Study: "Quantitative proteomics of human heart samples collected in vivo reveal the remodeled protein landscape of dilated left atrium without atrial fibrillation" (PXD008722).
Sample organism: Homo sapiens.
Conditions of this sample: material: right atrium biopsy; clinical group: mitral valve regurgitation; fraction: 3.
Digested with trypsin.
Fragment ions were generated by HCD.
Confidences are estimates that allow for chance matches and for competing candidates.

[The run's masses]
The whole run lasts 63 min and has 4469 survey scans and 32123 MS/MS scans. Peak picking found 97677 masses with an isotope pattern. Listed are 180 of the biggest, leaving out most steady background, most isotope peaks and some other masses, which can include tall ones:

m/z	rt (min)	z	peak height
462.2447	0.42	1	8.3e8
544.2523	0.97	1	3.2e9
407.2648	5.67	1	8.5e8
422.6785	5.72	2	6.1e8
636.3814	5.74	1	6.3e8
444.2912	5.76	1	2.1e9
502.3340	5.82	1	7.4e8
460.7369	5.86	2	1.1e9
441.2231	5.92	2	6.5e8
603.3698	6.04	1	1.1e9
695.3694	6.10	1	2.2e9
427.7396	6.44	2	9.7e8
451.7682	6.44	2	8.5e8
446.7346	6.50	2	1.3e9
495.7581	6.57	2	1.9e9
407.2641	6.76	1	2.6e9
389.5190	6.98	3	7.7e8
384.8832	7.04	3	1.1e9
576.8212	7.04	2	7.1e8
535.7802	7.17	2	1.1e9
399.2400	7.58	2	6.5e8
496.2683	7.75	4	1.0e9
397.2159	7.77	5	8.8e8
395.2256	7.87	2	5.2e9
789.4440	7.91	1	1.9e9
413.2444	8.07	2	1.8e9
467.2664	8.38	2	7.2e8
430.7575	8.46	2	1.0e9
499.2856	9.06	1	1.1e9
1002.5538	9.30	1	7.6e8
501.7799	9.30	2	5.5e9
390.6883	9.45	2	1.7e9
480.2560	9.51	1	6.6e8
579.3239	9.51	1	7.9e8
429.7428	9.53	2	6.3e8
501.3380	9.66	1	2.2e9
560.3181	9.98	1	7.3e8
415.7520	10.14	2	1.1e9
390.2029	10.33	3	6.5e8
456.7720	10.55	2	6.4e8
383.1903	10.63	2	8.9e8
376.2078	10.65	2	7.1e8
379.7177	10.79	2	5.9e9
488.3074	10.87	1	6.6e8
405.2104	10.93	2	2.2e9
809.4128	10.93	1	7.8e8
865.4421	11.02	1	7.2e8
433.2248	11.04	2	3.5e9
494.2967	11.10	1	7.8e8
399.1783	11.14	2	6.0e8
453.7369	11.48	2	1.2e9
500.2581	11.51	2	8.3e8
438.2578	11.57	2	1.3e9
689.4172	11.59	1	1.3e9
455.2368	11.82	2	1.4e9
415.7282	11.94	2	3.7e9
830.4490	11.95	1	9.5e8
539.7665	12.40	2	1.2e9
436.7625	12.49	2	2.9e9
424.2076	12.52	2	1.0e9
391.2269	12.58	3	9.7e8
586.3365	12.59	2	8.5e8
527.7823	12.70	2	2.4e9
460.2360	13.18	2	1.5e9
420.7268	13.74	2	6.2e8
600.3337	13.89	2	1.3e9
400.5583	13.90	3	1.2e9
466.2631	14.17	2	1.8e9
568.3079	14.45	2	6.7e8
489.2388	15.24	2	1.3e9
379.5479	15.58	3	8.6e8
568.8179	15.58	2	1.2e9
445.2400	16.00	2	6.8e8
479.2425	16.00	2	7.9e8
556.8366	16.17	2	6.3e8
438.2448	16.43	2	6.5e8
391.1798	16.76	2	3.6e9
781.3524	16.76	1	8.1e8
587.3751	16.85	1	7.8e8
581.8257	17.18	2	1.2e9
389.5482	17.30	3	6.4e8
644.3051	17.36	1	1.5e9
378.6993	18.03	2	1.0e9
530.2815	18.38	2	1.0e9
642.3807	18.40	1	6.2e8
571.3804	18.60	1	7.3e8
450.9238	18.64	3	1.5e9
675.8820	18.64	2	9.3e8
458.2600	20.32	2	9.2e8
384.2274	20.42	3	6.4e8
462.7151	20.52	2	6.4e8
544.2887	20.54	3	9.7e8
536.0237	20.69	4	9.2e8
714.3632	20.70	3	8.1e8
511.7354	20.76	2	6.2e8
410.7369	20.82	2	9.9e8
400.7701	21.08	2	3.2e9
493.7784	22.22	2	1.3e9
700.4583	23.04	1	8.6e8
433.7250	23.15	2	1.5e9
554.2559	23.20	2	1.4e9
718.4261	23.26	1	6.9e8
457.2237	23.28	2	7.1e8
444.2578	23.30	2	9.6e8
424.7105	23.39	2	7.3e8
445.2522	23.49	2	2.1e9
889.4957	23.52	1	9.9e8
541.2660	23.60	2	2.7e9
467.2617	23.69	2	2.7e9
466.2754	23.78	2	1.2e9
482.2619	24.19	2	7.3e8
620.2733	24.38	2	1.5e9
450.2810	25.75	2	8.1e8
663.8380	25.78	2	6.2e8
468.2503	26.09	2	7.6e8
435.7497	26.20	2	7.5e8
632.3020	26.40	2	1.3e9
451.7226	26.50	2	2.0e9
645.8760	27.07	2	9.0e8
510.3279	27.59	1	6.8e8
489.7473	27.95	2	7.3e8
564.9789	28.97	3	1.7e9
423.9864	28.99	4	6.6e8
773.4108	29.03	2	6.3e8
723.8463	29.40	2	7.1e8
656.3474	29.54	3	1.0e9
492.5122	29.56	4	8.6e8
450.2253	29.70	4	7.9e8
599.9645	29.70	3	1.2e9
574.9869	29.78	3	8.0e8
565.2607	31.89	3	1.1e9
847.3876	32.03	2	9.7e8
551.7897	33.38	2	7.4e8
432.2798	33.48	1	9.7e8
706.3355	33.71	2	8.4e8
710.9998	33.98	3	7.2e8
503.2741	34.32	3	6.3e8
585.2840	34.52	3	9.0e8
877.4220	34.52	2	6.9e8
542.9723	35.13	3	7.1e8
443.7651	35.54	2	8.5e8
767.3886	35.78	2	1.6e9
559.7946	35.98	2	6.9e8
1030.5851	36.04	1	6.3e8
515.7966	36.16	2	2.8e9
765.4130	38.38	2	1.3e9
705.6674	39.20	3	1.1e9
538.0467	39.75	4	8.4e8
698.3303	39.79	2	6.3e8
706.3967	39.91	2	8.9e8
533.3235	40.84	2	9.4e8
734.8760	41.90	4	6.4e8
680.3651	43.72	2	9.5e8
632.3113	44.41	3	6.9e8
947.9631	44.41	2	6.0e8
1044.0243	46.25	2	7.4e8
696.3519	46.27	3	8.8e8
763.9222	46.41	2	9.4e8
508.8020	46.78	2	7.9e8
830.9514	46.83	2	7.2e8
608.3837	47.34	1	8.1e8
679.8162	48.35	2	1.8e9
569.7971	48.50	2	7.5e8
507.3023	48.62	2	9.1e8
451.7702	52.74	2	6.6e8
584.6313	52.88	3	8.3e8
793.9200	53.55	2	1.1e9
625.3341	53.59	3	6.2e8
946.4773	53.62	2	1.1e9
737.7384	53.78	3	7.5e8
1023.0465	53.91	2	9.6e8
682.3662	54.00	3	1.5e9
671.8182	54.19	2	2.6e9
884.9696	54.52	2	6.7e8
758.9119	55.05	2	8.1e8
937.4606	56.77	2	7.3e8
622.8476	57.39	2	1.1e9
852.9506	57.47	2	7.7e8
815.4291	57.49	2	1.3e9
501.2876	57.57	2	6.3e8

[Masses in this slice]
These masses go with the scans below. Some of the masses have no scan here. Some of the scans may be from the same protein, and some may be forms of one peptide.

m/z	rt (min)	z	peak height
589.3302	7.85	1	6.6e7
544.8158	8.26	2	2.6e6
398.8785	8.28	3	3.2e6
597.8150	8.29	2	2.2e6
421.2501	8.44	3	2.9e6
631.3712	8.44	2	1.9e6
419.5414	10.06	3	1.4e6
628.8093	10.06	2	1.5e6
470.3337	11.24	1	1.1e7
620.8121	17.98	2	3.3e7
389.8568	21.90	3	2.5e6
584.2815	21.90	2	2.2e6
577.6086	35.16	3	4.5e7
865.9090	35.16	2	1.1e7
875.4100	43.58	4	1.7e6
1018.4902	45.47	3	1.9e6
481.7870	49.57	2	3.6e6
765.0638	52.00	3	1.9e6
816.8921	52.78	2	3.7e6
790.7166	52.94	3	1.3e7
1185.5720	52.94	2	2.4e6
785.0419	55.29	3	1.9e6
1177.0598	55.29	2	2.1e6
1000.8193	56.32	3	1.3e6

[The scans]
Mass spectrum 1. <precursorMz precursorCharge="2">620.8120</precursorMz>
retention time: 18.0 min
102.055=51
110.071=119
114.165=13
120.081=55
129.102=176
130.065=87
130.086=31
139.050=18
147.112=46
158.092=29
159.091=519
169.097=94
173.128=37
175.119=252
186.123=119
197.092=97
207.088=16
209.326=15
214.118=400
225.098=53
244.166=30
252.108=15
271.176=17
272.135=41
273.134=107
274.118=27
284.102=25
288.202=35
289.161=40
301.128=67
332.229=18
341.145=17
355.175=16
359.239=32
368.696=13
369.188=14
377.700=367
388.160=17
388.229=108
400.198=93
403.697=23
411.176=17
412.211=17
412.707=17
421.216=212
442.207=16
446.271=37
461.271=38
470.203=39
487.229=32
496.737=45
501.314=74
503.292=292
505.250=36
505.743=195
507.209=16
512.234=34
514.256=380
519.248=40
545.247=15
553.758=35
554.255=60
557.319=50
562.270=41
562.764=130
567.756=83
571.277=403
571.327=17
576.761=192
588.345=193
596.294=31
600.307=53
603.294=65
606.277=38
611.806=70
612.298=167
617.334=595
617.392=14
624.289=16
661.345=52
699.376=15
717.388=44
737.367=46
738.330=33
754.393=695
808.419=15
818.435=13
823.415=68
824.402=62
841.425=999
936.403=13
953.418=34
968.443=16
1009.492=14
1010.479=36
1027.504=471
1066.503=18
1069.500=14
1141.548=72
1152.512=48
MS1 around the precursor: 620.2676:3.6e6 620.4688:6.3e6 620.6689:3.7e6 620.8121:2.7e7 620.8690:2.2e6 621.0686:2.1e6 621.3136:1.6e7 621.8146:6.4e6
Best candidate: VNWSHNGSAIR
Confidence in the match: 99%
Fragment ions: 110.071 -> imm H | 158.092 -> y1-NH3+ | 159.091 -> imm W | 175.119 -> y1+ | 186.123 -> a2+ | 197.092 -> b2-NH3+ | 207.088 -> int SH-H2O | 214.118 -> b2+ | 225.098 -> int SH | 252.108 -> int HN | 271.176 -> y2-NH3+ | 273.134 -> int NW-CO | 274.118 -> int WS | 288.202 -> y2+ | 301.128 -> int NW | 359.239 -> y3+ | 368.696 -> y7-H2O++ | 369.188 -> y7-NH3++ | 377.700 -> y7++ | 388.160 -> int NWS | 400.198 -> b3+ | 411.176 -> int WSH | 412.211 -> y8-H2O++ | 412.707 -> y8-NH3++ | 421.216 -> y8++ | 446.271 -> y4+ | 470.203 -> b4-NH3+ | 487.229 -> b4+ | 503.292 -> y5+ | 505.250 -> y9-H2O++ | 505.743 -> y9-NH3++ | 514.256 -> y9++ | 562.270 -> y10-H2O++ | 562.764 -> y10-NH3++ | 571.277 -> y10++ | 596.294 -> a5+ | 600.307 -> y6-NH3+ | 606.277 -> b5-H2O+ | 611.806 -> p-H2O++ | 612.298 -> p-NH3++ | 617.334 -> y6+ | 624.289 -> b5+ | 737.367 -> y7-NH3+ | 738.330 -> b6+ | 754.393 -> y7+ | 823.415 -> y8-H2O+ | 824.402 -> y8-NH3+ | 841.425 -> y8+ | 953.418 -> b9+ | 1009.492 -> y9-H2O+ | 1010.479 -> y9-NH3+ | 1027.504 -> y9+ | 1066.503 -> b10+ | 1141.548 -> y10+

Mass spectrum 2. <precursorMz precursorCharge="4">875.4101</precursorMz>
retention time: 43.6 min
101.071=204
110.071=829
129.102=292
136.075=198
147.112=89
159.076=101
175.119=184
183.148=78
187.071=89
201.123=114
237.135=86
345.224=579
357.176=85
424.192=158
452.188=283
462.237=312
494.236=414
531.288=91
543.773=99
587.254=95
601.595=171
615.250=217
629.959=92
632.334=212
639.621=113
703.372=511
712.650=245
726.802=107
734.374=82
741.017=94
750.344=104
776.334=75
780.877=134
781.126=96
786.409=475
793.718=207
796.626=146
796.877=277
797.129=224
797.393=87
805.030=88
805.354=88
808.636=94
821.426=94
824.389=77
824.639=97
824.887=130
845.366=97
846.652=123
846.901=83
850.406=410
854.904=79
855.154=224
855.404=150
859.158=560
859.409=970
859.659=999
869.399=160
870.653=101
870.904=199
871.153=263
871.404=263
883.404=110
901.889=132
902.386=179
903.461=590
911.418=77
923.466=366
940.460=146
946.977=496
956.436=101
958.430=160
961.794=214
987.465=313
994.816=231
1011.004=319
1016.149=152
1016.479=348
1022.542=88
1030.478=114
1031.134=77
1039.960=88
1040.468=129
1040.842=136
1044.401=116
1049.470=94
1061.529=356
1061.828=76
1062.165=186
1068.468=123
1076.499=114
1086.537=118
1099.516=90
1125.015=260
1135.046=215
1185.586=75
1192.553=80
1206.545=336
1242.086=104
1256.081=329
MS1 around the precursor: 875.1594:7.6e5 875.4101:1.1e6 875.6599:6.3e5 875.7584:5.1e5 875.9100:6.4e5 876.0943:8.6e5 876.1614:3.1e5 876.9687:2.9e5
Best candidate: DAQHYGGWEHRDVHNIYGLYVHM(+15.99)ATADGLR isolated at M+1
Confidence in the match: 99%
Fragment ions: 101.071 -> imm Q | 110.071 -> imm H | 136.075 -> imm Y | 159.076 -> a2+ | 175.119 -> y1+ | 187.071 -> b2+ | 345.224 -> y3+ | 357.176 -> int ADGL | 424.192 -> a4+ | 452.188 -> b4+ | 462.237 -> y9-CH4SO++ | 494.236 -> y9++ | 531.288 -> y5+ | 543.773 -> y10++ | 587.254 -> a5+ | 601.595 -> b15+++ | 615.250 -> b5+ | 632.334 -> y6+ | 703.372 -> y7+ | 712.650 -> b18+++ | 726.802 -> b12++ | 750.344 -> b19+++ | 776.334 -> b13++ | 786.409 -> y8-CH4SO+ | 796.626 -> y27++++ | 796.877 -> y27++++ M+1 | 797.129 -> y27++++ M+2 | 850.406 -> y8+ | 859.158 -> p-CH4SO++++ | 859.409 -> p-CH4SO++++ M+1 | 859.659 -> p-CH4SO++++ M+2 | 870.653 -> p-H2O++++ | 870.904 -> p-NH3++++ | 871.153 -> p-NH3++++ M+1 | 871.404 -> p-NH3++++ M+2 | 883.404 -> b22+++ | 901.889 -> b15++ | 902.386 -> b15++ M+1 | 923.466 -> y9-CH4SO+ | 958.430 -> b16++ | 961.794 -> y25+++ | 987.465 -> y9+ | 1016.149 -> y26+++ | 1016.479 -> y26+++ M+1 | 1022.542 -> y10-CH4SO+ | 1039.960 -> b17++ | 1040.468 -> b17++ M+1 | 1061.828 -> y27+++ | 1062.165 -> y27+++ M+1 | 1068.468 -> b18++ | 1086.537 -> y10+ | 1125.015 -> b19++ | 1206.545 -> b20++ | 1256.081 -> b21++

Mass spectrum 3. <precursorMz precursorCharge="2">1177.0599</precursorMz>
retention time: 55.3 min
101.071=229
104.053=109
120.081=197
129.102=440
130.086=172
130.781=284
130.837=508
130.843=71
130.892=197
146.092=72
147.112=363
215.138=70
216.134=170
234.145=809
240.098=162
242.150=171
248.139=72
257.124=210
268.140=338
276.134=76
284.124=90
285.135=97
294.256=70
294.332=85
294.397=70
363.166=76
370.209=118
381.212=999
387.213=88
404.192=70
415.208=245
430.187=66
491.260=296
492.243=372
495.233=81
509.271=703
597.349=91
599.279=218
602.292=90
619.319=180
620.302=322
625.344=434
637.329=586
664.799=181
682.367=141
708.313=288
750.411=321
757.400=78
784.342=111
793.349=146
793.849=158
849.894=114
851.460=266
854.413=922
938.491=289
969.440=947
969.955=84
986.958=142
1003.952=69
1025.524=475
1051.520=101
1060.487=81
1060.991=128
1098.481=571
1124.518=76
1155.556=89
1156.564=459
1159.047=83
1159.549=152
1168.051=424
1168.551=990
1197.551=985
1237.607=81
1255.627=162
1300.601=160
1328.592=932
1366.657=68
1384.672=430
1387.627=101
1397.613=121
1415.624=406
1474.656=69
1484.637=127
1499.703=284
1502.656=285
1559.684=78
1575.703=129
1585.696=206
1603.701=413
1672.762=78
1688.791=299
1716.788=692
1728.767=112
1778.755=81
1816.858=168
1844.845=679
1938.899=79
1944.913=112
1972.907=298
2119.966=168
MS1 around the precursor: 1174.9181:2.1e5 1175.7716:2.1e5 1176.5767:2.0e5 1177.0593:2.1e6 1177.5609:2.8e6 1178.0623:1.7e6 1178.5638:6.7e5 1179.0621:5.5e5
Best candidate: (-17.03)-QRFPLGGDDEVMSSTLQQFSK
Confidence in the match: 99%
Fragment ions: 101.071 -> imm Q | 104.053 -> imm M | 120.081 -> imm F | 129.102 -> y1-H2O+ | 130.086 -> y1-NH3+ | 147.112 -> y1+ | 215.138 -> int TL | 216.134 -> y2-H2O+ | 234.145 -> y2+ | 242.150 -> int LQ | 248.139 -> int QF-CO | 257.124 -> int QQ | 268.140 -> b2+ | 276.134 -> int QF | 363.166 -> int QFS | 370.209 -> int LQQ | 381.212 -> y3+ | 387.213 -> a3+ | 404.192 -> int QQF | 415.208 -> b3+ | 491.260 -> y4-H2O+ | 492.243 -> y4-NH3+ | 495.233 -> b4-NH3+ | 509.271 -> y4+ | 597.349 -> a5+ | 599.279 -> b11++ | 619.319 -> y5-H2O+ | 620.302 -> y5-NH3+ | 625.344 -> b5+ | 637.329 -> y5+ | 664.799 -> b12++ | 682.367 -> b6+ | 708.313 -> b13++ | 750.411 -> y6+ | 793.349 -> b15-H2O++ | 793.849 -> b15-NH3++ | 849.894 -> b16-H2O++ | 851.460 -> y7+ | 854.413 -> b8+ | 938.491 -> y8+ | 969.440 -> b9+ | 969.955 -> y18++ | 986.958 -> b18++ | 1025.524 -> y9+ | 1060.487 -> b19++ | 1060.991 -> b19++ M+1 | 1098.481 -> b10+ | 1156.564 -> y10+ | 1168.051 -> p-H2O++ | 1168.551 -> p-NH3++ | 1197.551 -> b11+ | 1255.627 -> y11+ | 1300.601 -> a12+ | 1328.592 -> b12+ | 1366.657 -> y12-H2O+ | 1384.672 -> y12+ | 1387.627 -> a13+ | 1397.613 -> b13-H2O+ | 1415.624 -> b13+ | 1474.656 -> a14+ | 1484.637 -> b14-H2O+ | 1499.703 -> y13+ | 1502.656 -> b14+ | 1575.703 -> a15+ | 1585.696 -> b15-H2O+ | 1603.701 -> b15+ | 1688.791 -> a16+ | 1716.788 -> b16+ | 1728.767 -> y16+ | 1816.858 -> a17+ | 1844.845 -> b17+ | 1938.899 -> y18+ | 1944.913 -> a18+ | 1972.907 -> b18+ | 2119.966 -> b19+

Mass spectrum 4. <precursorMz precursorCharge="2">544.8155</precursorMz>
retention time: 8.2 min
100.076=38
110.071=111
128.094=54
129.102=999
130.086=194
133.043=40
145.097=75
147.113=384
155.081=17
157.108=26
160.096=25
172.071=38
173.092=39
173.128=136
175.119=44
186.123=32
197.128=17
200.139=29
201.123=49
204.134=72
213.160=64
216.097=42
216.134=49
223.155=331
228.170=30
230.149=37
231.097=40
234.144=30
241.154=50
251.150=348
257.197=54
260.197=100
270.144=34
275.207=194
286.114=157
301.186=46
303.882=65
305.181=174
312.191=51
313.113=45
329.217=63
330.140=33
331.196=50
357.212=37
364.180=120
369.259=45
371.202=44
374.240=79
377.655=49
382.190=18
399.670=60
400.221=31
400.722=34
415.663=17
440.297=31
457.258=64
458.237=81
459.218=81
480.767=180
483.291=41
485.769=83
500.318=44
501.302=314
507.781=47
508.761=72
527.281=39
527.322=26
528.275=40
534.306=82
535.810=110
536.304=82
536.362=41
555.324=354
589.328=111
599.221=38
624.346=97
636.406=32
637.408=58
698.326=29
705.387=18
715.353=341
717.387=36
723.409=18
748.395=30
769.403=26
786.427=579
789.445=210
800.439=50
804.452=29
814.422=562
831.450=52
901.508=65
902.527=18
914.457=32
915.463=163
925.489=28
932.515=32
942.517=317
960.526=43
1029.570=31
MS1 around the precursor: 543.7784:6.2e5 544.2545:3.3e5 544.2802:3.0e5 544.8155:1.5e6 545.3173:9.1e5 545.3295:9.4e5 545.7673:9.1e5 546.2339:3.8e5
Best candidate: RLVADC(+57.02)VKK
Confidence in the match: 99%
Fragment ions: 129.102 -> y1-H2O+ | 130.086 -> y1-NH3+ | 133.043 -> imm C(cam) | 147.113 -> y1+ | 257.197 -> y2-H2O+ | 275.207 -> y2+ | 369.259 -> b3+ | 440.297 -> b4+ | 534.306 -> y4+ | 535.810 -> p-H2O++ | 536.304 -> p-NH3++ | 555.324 -> b5+ | 698.326 -> b6-NH3+ | 715.353 -> b6+ | 786.427 -> a7+ | 814.422 -> b7+ | 925.489 -> b8-NH3+ | 932.515 -> y8+ | 942.517 -> b8+

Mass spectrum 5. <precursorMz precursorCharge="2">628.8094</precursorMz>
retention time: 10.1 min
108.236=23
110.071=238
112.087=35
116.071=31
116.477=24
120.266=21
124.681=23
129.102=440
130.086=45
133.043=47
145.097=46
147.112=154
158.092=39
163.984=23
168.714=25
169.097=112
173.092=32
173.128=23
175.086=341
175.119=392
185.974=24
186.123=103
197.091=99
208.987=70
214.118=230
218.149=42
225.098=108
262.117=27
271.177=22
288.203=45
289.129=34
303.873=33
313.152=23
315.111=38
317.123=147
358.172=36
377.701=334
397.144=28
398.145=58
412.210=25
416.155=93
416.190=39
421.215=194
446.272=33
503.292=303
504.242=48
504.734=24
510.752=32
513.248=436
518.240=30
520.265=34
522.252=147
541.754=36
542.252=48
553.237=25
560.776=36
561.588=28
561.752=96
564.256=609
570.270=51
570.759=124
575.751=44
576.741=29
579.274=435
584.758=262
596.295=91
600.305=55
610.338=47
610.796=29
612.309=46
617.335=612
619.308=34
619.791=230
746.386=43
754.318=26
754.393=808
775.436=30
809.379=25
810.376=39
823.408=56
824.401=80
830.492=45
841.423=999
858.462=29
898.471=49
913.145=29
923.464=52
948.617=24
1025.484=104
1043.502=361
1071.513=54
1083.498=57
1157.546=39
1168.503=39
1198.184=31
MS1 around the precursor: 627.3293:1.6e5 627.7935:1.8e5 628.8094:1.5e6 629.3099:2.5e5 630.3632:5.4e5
Compared with scan 1, this peptide measures about 15.99 Da heavier. Shared peaks include that scan's y2+, y4+, y5+, y6+, y7+, y7++, y8+ and y8++. Shifted by that mass, divided by the ion's charge: scan 1's b3+ to 416.190, b6+ to 754.318, y9+ to 1043.502, y9++ to 522.252, y10+ to 1157.546.
Best candidate: VNW(+15.99)SHNGSAIR
Confidence in the match: 90%
Fragment ions: 110.071 -> imm H | 112.087 -> imm R-NH3 | 158.092 -> y1-NH3+ | 175.119 -> y1+ | 186.123 -> a2+ | 197.091 -> b2-NH3+ | 214.118 -> b2+ | 225.098 -> int SH | 271.177 -> y2-NH3+ | 288.203 -> y2+ | 289.129 -> int NW(+15.99)-CO | 317.123 -> int NW(+15.99) | 377.701 -> y7++ | 412.210 -> y8-H2O++ | 416.190 -> b3+ | 421.215 -> y8++ | 446.272 -> y4+ | 503.292 -> y5+ | 513.248 -> y9-H2O++ | 522.252 -> y9++ | 541.754 -> b10++ | 542.252 -> b10++ M+1 | 570.270 -> y10-H2O++ | 570.759 -> y10-NH3++ | 579.274 -> y10++ | 600.305 -> y6-NH3+ | 617.335 -> y6+ | 754.318 -> b6+ | 754.393 -> y7+ | 823.408 -> y8-H2O+ | 824.401 -> y8-NH3+ | 841.423 -> y8+ | 1025.484 -> y9-H2O+ | 1043.502 -> y9+ | 1157.546 -> y10+

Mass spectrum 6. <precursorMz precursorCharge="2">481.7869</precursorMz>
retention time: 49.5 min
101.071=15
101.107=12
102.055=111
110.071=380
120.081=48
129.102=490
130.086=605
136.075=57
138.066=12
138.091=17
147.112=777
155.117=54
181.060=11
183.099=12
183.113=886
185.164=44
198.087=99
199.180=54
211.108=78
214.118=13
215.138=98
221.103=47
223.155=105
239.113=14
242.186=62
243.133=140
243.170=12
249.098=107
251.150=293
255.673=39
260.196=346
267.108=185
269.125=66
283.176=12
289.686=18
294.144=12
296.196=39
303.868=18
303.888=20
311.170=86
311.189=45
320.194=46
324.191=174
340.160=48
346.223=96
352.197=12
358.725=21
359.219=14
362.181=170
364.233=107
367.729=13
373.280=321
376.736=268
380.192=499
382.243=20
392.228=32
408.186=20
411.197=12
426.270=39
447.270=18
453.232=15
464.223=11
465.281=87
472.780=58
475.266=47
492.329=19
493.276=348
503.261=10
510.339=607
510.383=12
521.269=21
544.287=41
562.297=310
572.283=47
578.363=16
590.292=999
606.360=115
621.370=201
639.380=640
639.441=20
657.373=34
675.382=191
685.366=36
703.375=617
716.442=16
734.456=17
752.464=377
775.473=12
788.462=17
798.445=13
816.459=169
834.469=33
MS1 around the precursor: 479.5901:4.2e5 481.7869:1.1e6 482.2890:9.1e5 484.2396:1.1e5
Best candidate: (-17.03)-QVLEHLLK
Confidence in the match: 99%
Fragment ions: 101.071 -> imm Q | 101.107 -> imm K | 102.055 -> imm E | 110.071 -> imm H | 129.102 -> y1-H2O+ | 130.086 -> y1-NH3+ | 147.112 -> y1+ | 183.113 -> a2+ | 211.108 -> b2+ | 215.138 -> int LE-CO | 223.155 -> int HL-CO | 239.113 -> int EH-CO | 242.186 -> y2-H2O+ | 243.133 -> int LE | 243.170 -> y2-NH3+ | 249.098 -> int EH-H2O | 251.150 -> int HL | 255.673 -> y4++ | 260.196 -> y2+ | 267.108 -> int EH | 296.196 -> a3+ | 311.189 -> y5-H2O++ | 320.194 -> y5++ | 324.191 -> b3+ | 362.181 -> int LEH-H2O | 364.233 -> int HLL | 367.729 -> y6-H2O++ | 373.280 -> y3+ | 376.736 -> y6++ | 380.192 -> int LEH | 426.270 -> y7++ | 453.232 -> b4+ | 472.780 -> p-H2O++ | 492.329 -> y4-H2O+ | 493.276 -> int LEHL | 510.339 -> y4+ | 562.297 -> a5+ | 572.283 -> b5-H2O+ | 590.292 -> b5+ | 621.370 -> y5-H2O+ | 639.380 -> y5+ | 675.382 -> a6+ | 685.366 -> b6-H2O+ | 703.375 -> b6+ | 734.456 -> y6-H2O+ | 752.464 -> y6+ | 788.462 -> a7+ | 798.445 -> b7-H2O+ | 816.459 -> b7+

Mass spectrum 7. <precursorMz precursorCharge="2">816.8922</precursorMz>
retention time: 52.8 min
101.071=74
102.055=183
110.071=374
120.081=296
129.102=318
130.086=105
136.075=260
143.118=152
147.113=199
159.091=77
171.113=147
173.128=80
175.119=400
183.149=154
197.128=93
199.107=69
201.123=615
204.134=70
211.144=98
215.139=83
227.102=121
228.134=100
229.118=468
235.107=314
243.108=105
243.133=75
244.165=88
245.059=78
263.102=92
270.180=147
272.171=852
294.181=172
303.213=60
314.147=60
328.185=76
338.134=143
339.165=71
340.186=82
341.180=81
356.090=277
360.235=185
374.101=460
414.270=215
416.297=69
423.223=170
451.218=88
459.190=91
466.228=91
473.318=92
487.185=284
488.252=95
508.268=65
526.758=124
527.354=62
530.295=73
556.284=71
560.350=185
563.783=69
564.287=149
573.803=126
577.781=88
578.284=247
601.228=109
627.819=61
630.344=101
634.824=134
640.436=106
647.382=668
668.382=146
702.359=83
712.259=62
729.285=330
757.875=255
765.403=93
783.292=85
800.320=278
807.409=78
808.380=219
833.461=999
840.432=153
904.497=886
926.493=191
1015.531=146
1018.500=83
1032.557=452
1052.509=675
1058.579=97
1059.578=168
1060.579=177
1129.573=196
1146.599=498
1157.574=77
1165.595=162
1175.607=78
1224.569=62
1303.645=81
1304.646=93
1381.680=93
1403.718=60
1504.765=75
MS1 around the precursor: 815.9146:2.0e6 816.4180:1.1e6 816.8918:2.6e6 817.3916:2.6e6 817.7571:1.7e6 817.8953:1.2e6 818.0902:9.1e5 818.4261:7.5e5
Best candidate: C(+39.99)TELNQAWSSLGKR
Confidence in the match: 75%
Fragment ions: 101.071 -> imm Q | 102.055 -> imm E | 159.091 -> imm W | 175.119 -> y1+ | 245.059 -> b2+ | 303.213 -> y2+ | 314.147 -> int NQA | 356.090 -> b3-H2O+ | 360.235 -> y3+ | 374.101 -> b3+ | 459.190 -> a4+ | 473.318 -> y4+ | 487.185 -> b4+ | 508.268 -> y9-NH3++ | 560.350 -> y5+ | 573.803 -> y10++ | 601.228 -> b5+ | 630.344 -> y11++ | 647.382 -> y6+ | 712.259 -> b6-NH3+ | 729.285 -> b6+ | 783.292 -> b7-NH3+ | 800.320 -> b7+ | 808.380 -> p-NH3++ | 833.461 -> y7+ | 904.497 -> y8+ | 1015.531 -> y9-NH3+ | 1032.557 -> y9+ | 1129.573 -> y10-NH3+ | 1146.599 -> y10+

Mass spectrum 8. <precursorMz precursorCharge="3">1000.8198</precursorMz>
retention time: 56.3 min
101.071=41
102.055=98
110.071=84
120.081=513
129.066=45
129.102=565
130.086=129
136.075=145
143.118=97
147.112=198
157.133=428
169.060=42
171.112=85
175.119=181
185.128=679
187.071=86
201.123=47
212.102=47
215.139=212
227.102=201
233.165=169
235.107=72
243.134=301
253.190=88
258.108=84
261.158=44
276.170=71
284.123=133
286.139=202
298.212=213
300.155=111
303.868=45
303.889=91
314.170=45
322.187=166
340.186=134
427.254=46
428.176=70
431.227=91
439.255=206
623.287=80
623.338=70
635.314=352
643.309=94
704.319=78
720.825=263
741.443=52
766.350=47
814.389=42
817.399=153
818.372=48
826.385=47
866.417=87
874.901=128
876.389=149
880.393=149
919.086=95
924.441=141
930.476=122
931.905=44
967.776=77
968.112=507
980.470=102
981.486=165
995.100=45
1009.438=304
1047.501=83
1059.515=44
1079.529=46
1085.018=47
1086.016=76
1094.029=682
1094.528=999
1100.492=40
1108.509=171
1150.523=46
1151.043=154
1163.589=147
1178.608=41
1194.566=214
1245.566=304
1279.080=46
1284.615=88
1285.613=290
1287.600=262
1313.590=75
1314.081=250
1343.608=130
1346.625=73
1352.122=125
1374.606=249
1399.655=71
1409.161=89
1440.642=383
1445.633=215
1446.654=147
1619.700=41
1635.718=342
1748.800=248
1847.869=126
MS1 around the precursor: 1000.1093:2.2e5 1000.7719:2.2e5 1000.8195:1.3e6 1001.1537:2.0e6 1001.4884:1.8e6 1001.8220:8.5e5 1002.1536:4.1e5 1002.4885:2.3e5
Best candidate: ALLEGESNPEIVIW(+3.99)AEHVENMPSEFR
Confidence in the match: 90%
Fragment ions: 102.055 -> imm E | 110.071 -> imm H | 120.081 -> imm F | 157.133 -> a2+ | 169.060 -> int EG-H2O | 175.119 -> y1+ | 185.128 -> b2+ | 187.071 -> int EG | 212.102 -> int NP | 215.139 -> int LE-CO | 227.102 -> int PE | 243.134 -> int LE | 298.212 -> b3+ | 300.155 -> int LEG | 322.187 -> y2+ | 340.186 -> int PEI | 427.254 -> b4+ | 428.176 -> int ESNP | 439.255 -> int PEIV | 623.287 -> y10++ | 635.314 -> y5+ | 766.350 -> y6+ | 814.389 -> b8+ | 874.901 -> y14++ | 880.393 -> y7+ | 924.441 -> y15++ | 1009.438 -> y8+ | 1085.018 -> y18-H2O++ | 1094.029 -> y18++ | 1094.528 -> y18++ M+1 | 1108.509 -> y9+ | 1151.043 -> y19++ | 1194.566 -> y20++ | 1245.566 -> y10+ | 1279.080 -> y22-NH3++ | 1287.600 -> y22++ | 1343.608 -> y23-NH3++ | 1352.122 -> y23++ | 1374.606 -> y11+ | 1399.655 -> y24-H2O++ | 1445.633 -> y12+ | 1635.718 -> y13+ | 1748.800 -> y14+ | 1847.869 -> y15+

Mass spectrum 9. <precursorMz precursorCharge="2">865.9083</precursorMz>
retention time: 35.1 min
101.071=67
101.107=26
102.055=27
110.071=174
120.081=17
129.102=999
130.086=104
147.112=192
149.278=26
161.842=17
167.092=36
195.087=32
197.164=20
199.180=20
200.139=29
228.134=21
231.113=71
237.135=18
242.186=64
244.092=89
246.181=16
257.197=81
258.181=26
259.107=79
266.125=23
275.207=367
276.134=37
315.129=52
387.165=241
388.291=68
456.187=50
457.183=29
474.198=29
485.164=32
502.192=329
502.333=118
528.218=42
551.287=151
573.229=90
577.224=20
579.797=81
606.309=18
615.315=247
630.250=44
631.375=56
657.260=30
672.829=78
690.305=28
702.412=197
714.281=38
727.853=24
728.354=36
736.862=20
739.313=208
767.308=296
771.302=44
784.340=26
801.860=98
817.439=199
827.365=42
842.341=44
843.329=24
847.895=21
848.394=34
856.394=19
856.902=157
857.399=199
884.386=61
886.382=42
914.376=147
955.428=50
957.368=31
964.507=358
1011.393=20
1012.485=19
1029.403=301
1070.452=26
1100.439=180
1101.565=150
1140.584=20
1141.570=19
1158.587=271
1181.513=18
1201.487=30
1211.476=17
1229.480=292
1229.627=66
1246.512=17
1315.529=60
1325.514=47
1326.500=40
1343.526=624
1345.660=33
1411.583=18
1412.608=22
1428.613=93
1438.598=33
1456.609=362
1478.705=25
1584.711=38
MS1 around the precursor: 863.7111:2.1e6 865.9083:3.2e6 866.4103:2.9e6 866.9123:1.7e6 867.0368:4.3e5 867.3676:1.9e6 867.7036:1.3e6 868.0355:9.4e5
Best candidate: (-17.03)-QFQDAGHFDAENIKK
Confidence in the match: 99%
Fragment ions: 101.071 -> imm Q | 101.107 -> imm K | 102.055 -> imm E | 110.071 -> imm H | 120.081 -> imm F | 129.102 -> y1-H2O+ | 130.086 -> y1-NH3+ | 147.112 -> y1+ | 167.092 -> int GH-CO | 195.087 -> int GH | 200.139 -> int NI-CO | 228.134 -> int NI | 231.113 -> a2+ | 242.186 -> int IK | 244.092 -> int QD | 257.197 -> y2-H2O+ | 258.181 -> y2-NH3+ | 259.107 -> b2+ | 266.125 -> int AGH | 275.207 -> y2+ | 276.134 -> int FQ | 315.129 -> int QDA | 387.165 -> b3+ | 388.291 -> y3+ | 457.183 -> int GHFD | 474.198 -> a4+ | 485.164 -> b4-NH3+ | 502.192 -> b4+ | 502.333 -> y4+ | 551.287 -> y9++ | 573.229 -> b5+ | 579.797 -> y10++ | 606.309 -> y11-H2O++ | 615.315 -> y11++ | 630.250 -> b6+ | 631.375 -> y5+ | 672.829 -> y12++ | 702.412 -> y6+ | 727.853 -> y13-H2O++ | 728.354 -> y13-H2O++ M+1 | 736.862 -> y13++ | 739.313 -> a7+ | 767.308 -> b7+ | 784.340 -> b14-NH3++ | 817.439 -> y7+ | 856.902 -> p-H2O++ | 857.399 -> p-NH3++ | 886.382 -> a8+ | 914.376 -> b8+ | 964.507 -> y8+ | 1011.393 -> b9-H2O+ | 1029.403 -> b9+ | 1100.439 -> b10+ | 1101.565 -> y9+ | 1140.584 -> y10-H2O+ | 1141.570 -> y10-NH3+ | 1158.587 -> y10+ | 1201.487 -> a11+ | 1211.476 -> b11-H2O+ | 1229.480 -> b11+ | 1229.627 -> y11+ | 1315.529 -> a12+ | 1325.514 -> b12-H2O+ | 1326.500 -> b12-NH3+ | 1343.526 -> b12+ | 1428.613 -> a13+ | 1438.598 -> b13-H2O+ | 1456.609 -> b13+ | 1584.711 -> b14+

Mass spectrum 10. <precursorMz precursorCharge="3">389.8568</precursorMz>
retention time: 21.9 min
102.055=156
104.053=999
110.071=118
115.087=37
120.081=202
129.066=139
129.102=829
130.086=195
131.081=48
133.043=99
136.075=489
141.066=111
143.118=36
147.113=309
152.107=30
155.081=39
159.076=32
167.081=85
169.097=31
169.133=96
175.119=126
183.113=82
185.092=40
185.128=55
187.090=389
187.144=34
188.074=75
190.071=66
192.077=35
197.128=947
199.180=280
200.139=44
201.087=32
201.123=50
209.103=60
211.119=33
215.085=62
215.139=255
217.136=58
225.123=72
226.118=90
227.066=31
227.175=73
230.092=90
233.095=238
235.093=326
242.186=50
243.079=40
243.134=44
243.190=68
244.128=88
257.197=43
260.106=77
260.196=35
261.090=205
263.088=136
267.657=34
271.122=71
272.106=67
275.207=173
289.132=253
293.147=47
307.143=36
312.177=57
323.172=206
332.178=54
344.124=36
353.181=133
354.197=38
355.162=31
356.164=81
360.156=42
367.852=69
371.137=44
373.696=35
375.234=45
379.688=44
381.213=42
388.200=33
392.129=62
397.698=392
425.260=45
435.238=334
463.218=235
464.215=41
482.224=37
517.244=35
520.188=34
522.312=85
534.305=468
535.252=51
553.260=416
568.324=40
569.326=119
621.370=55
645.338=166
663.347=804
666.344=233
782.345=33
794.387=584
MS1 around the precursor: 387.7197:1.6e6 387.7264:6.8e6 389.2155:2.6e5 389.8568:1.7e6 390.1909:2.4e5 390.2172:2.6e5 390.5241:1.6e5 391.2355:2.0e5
Best candidate: ELMMEVC(+57.02)KK
Confidence in the match: 99%
Fragment ions: 102.055 -> a1+ | 104.053 -> imm M | 129.102 -> y1-H2O+ | 130.086 -> y1-NH3+ | 133.043 -> imm C(cam) | 147.113 -> y1+ | 215.139 -> a2+ | 225.123 -> b2-H2O+ | 243.134 -> b2+ | 257.197 -> y2-H2O+ | 267.657 -> y4++ | 275.207 -> y2+ | 323.172 -> y5-H2O++ | 332.178 -> y5++ | 356.164 -> b3-H2O+ | 360.156 -> int MEV | 388.200 -> int VC(+57.02)K | 392.129 -> int MME | 397.698 -> y6++ | 435.238 -> y3+ | 463.218 -> y7++ | 517.244 -> int EVC(+57.02)K | 520.188 -> int MEVC(+57.02) | 534.305 -> y4+ | 645.338 -> y5-H2O+ | 663.347 -> y5+ | 794.387 -> y6+

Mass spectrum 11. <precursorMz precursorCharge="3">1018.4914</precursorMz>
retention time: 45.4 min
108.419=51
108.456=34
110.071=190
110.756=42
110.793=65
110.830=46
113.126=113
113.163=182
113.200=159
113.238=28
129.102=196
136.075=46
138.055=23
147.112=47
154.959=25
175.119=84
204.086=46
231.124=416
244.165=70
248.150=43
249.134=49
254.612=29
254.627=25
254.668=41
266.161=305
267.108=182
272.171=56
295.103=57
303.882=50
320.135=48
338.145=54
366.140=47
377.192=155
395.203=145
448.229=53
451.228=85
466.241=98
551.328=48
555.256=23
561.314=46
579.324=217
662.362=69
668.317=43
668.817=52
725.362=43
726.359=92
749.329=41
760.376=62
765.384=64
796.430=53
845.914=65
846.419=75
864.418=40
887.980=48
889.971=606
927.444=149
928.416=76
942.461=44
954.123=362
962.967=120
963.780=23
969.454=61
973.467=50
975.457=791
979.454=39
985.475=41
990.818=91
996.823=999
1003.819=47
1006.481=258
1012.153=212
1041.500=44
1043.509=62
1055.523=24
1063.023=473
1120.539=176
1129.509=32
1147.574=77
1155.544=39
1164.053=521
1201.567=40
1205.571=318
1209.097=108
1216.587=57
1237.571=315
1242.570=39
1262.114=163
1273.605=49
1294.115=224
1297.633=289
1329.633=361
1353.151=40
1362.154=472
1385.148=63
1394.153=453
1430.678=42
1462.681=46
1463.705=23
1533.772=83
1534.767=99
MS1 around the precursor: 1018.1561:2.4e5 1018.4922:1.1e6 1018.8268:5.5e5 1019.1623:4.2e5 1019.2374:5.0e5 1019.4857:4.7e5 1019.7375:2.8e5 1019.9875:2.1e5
Best candidate: KHEALM(+15.99)SDLSAYGSSIQALREQAQSC(+57.02)R isolated at M+1
Confidence in the match: 99%
Fragment ions: 110.071 -> imm H | 136.075 -> imm Y | 175.119 -> y1+ | 248.150 -> b2-H2O+ | 249.134 -> b2-NH3+ | 266.161 -> b2+ | 267.108 -> y4-NH3++ | 320.135 -> int HEA-H2O | 338.145 -> int HEA | 377.192 -> b3-H2O+ | 395.203 -> b3+ | 448.229 -> b4-H2O+ | 451.228 -> int HEAL | 466.241 -> b4+ | 551.328 -> a5+ | 561.314 -> b5-H2O+ | 579.324 -> b5+ | 662.362 -> b6-CH4SO+ | 726.359 -> b6+ | 749.329 -> y6+ | 765.384 -> y13-NH3++ | 845.914 -> y15++ | 846.419 -> y15++ M+1 | 864.418 -> b8-CH4SO+ | 927.444 -> y16++ | 928.416 -> b8+ | 962.967 -> y17++ | 975.457 -> y26+++ | 996.823 -> p-CH4SO+++ | 1006.481 -> y18++ | 1012.153 -> p-H2O+++ | 1041.500 -> b9+ | 1063.023 -> y19++ | 1120.539 -> y20++ | 1155.544 -> y21-NH3++ | 1164.053 -> y21++ | 1201.567 -> y10-NH3+ | 1205.571 -> y22-CH4SO++ | 1216.587 -> b22++ | 1237.571 -> y22++ | 1262.114 -> y23-CH4SO++ | 1294.115 -> y23++ | 1297.633 -> y24-CH4SO++ | 1329.633 -> y24++ | 1362.154 -> y25-CH4SO++ | 1385.148 -> y25-H2O++ | 1394.153 -> y25++ | 1430.678 -> b26-H2O++ | 1462.681 -> y26++

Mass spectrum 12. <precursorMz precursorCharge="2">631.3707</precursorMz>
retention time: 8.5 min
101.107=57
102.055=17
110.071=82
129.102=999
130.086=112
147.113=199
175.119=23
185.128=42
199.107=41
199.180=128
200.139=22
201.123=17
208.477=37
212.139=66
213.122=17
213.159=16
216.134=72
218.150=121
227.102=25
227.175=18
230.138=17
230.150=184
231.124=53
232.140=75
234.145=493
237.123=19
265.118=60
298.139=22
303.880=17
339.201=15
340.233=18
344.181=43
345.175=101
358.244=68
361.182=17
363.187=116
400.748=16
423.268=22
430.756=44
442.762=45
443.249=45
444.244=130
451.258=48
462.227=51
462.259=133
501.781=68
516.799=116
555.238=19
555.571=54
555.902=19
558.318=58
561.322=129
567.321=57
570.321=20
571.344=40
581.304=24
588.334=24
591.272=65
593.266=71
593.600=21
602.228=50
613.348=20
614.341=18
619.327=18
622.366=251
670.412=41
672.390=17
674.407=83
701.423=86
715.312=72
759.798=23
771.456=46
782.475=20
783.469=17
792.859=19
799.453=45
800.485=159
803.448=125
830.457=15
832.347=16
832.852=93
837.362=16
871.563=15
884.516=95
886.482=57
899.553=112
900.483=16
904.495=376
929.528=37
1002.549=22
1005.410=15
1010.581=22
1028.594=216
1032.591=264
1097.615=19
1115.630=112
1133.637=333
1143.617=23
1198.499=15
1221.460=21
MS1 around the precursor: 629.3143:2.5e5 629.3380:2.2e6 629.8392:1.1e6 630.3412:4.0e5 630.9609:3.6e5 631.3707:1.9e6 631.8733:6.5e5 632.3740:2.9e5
Best candidate: KTKTEIVVESK
Confidence in the match: 99%
Fragment ions: 101.107 -> a1+ | 102.055 -> imm E | 129.102 -> y1-H2O+ | 130.086 -> y1-NH3+ | 147.113 -> y1+ | 212.139 -> b2-H2O+ | 213.122 -> b2-NH3+ | 213.159 -> int IV | 216.134 -> y2-H2O+ | 230.150 -> b2+ | 234.145 -> y2+ | 340.233 -> b3-H2O+ | 344.181 -> int TEI | 345.175 -> y3-H2O+ | 358.244 -> b3+ | 363.187 -> y3+ | 400.748 -> b7++ | 443.249 -> int TEIV | 444.244 -> y4-H2O+ | 462.259 -> y4+ | 516.799 -> y9++ | 558.318 -> b10++ | 561.322 -> y5+ | 567.321 -> y10++ | 570.321 -> b5-H2O+ | 588.334 -> b5+ | 622.366 -> p-H2O++ | 674.407 -> y6+ | 701.423 -> b6+ | 782.475 -> b7-H2O+ | 800.485 -> b7+ | 803.448 -> y7+ | 871.563 -> a8+ | 886.482 -> y8-H2O+ | 899.553 -> b8+ | 904.495 -> y8+ | 1010.581 -> b9-H2O+ | 1028.594 -> b9+ | 1032.591 -> y9+ | 1097.615 -> b10-H2O+ | 1115.630 -> b10+ | 1133.637 -> y10+

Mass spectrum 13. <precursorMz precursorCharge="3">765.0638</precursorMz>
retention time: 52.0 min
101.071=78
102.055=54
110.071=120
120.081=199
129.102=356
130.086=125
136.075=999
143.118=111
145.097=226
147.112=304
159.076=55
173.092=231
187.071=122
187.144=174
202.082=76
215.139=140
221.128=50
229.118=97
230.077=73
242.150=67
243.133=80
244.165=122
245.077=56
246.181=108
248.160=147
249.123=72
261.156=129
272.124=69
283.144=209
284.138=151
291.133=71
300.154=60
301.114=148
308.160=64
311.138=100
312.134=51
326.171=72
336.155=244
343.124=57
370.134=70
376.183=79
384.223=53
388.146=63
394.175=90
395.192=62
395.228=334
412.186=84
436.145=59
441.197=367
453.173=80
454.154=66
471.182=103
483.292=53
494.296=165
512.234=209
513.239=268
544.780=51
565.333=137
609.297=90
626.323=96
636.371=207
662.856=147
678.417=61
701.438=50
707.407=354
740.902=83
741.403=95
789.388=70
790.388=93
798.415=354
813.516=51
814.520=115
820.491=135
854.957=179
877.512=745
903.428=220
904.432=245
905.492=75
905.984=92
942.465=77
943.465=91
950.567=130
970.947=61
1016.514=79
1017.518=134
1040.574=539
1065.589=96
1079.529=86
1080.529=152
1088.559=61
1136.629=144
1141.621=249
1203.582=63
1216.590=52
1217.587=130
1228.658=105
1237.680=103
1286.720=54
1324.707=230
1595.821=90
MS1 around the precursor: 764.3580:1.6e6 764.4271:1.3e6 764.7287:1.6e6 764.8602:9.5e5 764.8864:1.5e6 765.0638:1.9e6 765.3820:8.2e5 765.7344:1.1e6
Best candidate: TAYFTIN(+0.98)GVSTADSGKYGLVVK isolated at M+1
Confidence in the match: 90%
Fragment ions: 120.081 -> imm F | 129.102 -> y1-H2O+ | 130.086 -> y1-NH3+ | 136.075 -> imm Y | 145.097 -> a2+ | 147.112 -> y1+ | 173.092 -> b2+ | 246.181 -> y2+ | 272.124 -> int N(+0.98)GV | 308.160 -> a3+ | 336.155 -> b3+ | 394.175 -> int YFT-H2O | 412.186 -> int YFT | 662.856 -> y13++ | 678.417 -> y6+ | 740.902 -> y15++ | 741.403 -> y15++ M+1 | 798.415 -> y16++ | 854.957 -> y17++ | 950.567 -> y9+ | 1065.589 -> y10+ | 1136.629 -> y11+ | 1237.680 -> y12+ | 1324.707 -> y13+ | 1595.821 -> y16+

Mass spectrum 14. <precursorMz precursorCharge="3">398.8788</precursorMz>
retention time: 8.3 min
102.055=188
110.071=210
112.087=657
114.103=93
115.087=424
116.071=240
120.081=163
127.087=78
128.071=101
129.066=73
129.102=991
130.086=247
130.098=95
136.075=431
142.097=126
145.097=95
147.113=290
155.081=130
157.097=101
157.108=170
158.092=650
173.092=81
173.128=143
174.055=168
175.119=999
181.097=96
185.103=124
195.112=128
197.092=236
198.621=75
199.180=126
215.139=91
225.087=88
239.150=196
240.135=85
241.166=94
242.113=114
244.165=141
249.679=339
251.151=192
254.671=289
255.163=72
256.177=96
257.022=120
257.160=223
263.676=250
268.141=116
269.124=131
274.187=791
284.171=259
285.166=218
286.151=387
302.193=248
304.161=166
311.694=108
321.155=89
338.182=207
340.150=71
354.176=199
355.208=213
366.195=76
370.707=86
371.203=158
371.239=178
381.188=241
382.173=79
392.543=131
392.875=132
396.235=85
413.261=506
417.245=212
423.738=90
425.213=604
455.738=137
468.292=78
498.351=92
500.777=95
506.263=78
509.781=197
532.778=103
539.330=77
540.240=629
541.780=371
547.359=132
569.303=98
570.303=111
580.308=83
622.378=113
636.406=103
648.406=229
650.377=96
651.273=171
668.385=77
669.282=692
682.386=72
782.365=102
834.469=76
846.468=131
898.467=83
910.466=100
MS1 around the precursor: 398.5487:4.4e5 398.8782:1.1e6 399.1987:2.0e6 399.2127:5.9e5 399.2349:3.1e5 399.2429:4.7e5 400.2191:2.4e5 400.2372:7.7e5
Best candidate: RQKLEDSYR
Confidence in the match: 99%
Fragment ions: 102.055 -> imm E | 112.087 -> imm R-NH3 | 136.075 -> imm Y | 157.108 -> y1-H2O+ | 158.092 -> y1-NH3+ | 175.119 -> y1+ | 198.621 -> b3-NH3++ | 254.671 -> b4-H2O++ | 255.163 -> b4-NH3++ | 263.676 -> b4++ | 268.141 -> b2-NH3+ | 285.166 -> b2+ | 321.155 -> y2-NH3+ | 338.182 -> y2+ | 392.875 -> p-H2O+++ | 396.235 -> b3-NH3+ | 413.261 -> b3+ | 425.213 -> y3+ | 455.738 -> y7++ | 540.240 -> y4+ | 651.273 -> y5-H2O+ | 669.282 -> y5+ | 782.365 -> y6+ | 910.466 -> y7+

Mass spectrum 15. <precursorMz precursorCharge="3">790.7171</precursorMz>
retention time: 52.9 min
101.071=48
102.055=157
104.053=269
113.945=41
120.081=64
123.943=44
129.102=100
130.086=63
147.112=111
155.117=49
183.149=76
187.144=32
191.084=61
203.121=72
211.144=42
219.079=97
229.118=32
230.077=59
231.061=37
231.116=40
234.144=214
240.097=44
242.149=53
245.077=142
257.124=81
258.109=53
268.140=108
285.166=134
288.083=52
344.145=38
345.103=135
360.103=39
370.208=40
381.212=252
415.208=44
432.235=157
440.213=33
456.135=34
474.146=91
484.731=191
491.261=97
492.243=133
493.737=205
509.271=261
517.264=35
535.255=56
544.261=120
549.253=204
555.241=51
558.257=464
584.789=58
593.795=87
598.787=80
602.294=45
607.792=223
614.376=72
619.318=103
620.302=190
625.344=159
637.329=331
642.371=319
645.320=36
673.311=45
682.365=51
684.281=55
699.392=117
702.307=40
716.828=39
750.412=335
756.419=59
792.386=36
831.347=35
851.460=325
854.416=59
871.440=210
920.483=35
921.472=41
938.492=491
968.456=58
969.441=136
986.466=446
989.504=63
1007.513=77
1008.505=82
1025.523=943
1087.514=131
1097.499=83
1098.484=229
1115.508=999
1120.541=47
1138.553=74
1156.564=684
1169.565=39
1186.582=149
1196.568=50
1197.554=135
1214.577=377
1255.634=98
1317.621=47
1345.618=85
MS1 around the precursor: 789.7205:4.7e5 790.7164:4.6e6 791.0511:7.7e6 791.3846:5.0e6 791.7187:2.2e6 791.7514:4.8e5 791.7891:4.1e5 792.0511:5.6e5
Relative to scan 3, the neutral mass is about 17.02 Da heavier. The peaks in common include scan 3's y4+, y5+, y6+, y7+, y8+, y9+, y10+ and y11+. Moved by the same mass: that scan's b2+ to 285.166, b3+ to 432.235, b5+ to 642.371, b6+ to 699.392, b8+ to 871.440.
Best candidate: QRFPLGGDDEVMSSTLQQFSK
Confidence in the match: 99%
Fragment ions: 101.071 -> a1+ | 102.055 -> imm E | 104.053 -> imm M | 120.081 -> imm F | 129.102 -> y1-H2O+ | 130.086 -> y1-NH3+ | 147.112 -> y1+ | 183.149 -> int PL-CO | 191.084 -> int MS-CO | 203.121 -> int VM-CO | 211.144 -> int PL | 219.079 -> int MS | 229.118 -> int EV | 230.077 -> int GGD | 231.061 -> int DD | 231.116 -> int VM | 234.144 -> y2+ | 242.149 -> int LQ | 245.077 -> int DE | 257.124 -> int QQ | 268.140 -> b2-NH3+ | 285.166 -> b2+ | 288.083 -> int GDD | 344.145 -> int DEV | 345.103 -> int GGDD | 360.103 -> int DDE | 370.208 -> int LQQ | 381.212 -> y3+ | 415.208 -> b3-NH3+ | 432.235 -> b3+ | 440.213 -> int PLGGD | 484.731 -> b9-H2O++ | 491.261 -> y4-H2O+ | 492.243 -> y4-NH3+ | 493.737 -> b9++ | 509.271 -> y4+ | 549.253 -> b10-H2O++ | 555.241 -> int PLGGDD | 558.257 -> b10++ | 598.787 -> b11-H2O++ | 607.792 -> b11++ | 614.376 -> a5+ | 619.318 -> y5-H2O+ | 620.302 -> y5-NH3+ | 625.344 -> b5-NH3+ | 637.329 -> y5+ | 642.371 -> b5+ | 673.311 -> b12++ | 682.365 -> b6-NH3+ | 699.392 -> b6+ | 716.828 -> b13++ | 750.412 -> y6+ | 756.419 -> b7+ | 851.460 -> y7+ | 854.416 -> b8-NH3+ | 871.440 -> b8+ | 920.483 -> y8-H2O+ | 921.472 -> y8-NH3+ | 938.492 -> y8+ | 968.456 -> b9-H2O+ | 969.441 -> b9-NH3+ | 986.466 -> b9+ | 1007.513 -> y9-H2O+ | 1008.505 -> y9-NH3+ | 1025.523 -> y9+ | 1087.514 -> a10+ | 1097.499 -> b10-H2O+ | 1098.484 -> b10-NH3+ | 1115.508 -> b10+ | 1138.553 -> y10-H2O+ | 1156.564 -> y10+ | 1186.582 -> a11+ | 1196.568 -> b11-H2O+ | 1197.554 -> b11-NH3+ | 1214.577 -> b11+ | 1255.634 -> y11+ | 1317.621 -> a12+ | 1345.618 -> b12+

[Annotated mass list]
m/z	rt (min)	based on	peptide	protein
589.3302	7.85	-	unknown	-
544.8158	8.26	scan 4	RLVADC(+57.02)VKK	RAF1
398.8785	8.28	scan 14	RQKLEDSYR	SPTAN1
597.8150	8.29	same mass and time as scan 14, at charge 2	RQKLEDSYR	SPTAN1
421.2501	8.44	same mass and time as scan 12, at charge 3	KTKTEIVVESK	SYNM
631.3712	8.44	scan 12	KTKTEIVVESK	SYNM
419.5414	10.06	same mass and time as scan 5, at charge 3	VNW(+15.99)SHNGSAIR	MYOM1
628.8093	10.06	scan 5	VNW(+15.99)SHNGSAIR	MYOM1
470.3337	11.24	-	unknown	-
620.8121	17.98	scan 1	VNWSHNGSAIR	MYOM1
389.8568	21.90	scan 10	ELMMEVC(+57.02)KK	MYOM1
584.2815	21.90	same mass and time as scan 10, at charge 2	ELMMEVC(+57.02)KK	MYOM1
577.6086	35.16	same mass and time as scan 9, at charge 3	(-17.03)-QFQDAGHFDAENIKK	SPTAN1
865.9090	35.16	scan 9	(-17.03)-QFQDAGHFDAENIKK	SPTAN1
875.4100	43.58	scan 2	DAQHYGGWEHRDVHNIYGLYVHM(+15.99)ATADGLR isolated at M+1	GANAB
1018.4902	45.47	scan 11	KHEALM(+15.99)SDLSAYGSSIQALREQAQSC(+57.02)R isolated at M+1	SPTAN1
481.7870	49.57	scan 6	(-17.03)-QVLEHLLK	SNF8
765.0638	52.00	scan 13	TAYFTIN(+0.98)GVSTADSGKYGLVVK isolated at M+1	MYOM1
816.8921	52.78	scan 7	C(+39.99)TELNQAWSSLGKR (uncertain)	SPTAN1, if the peptide is right
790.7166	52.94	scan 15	QRFPLGGDDEVMSSTLQQFSK	APPL1
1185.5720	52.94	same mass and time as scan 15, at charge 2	QRFPLGGDDEVMSSTLQQFSK	APPL1
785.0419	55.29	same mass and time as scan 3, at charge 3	(-17.03)-QRFPLGGDDEVMSSTLQQFSK	APPL1
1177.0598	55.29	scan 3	(-17.03)-QRFPLGGDDEVMSSTLQQFSK	APPL1
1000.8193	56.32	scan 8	ALLEGESNPEIVIW(+3.99)AEHVENMPSEFR	SYNM

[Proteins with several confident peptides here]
- Scans 1, 5, 10 and 13: 3 peptides of Myomesin-1 (MYOM1, P52179). These scans cover residues 1450-1458, 1490-1500 and 1628-1649 of its 1685 residues.
- Scans 8 and 12: 2 peptides of Synemin (SYNM, O15061). These scans cover residues 313-338 and 681-691 of its 1565 residues.
- Scans 9, 11 and 14: 3 peptides of Spectrin alpha chain, non-erythrocytic 1 (SPTAN1, Q13813). These scans cover residues 37-45, 743-757 and 931-957 of its 2472 residues. Scan 7 may belong here too.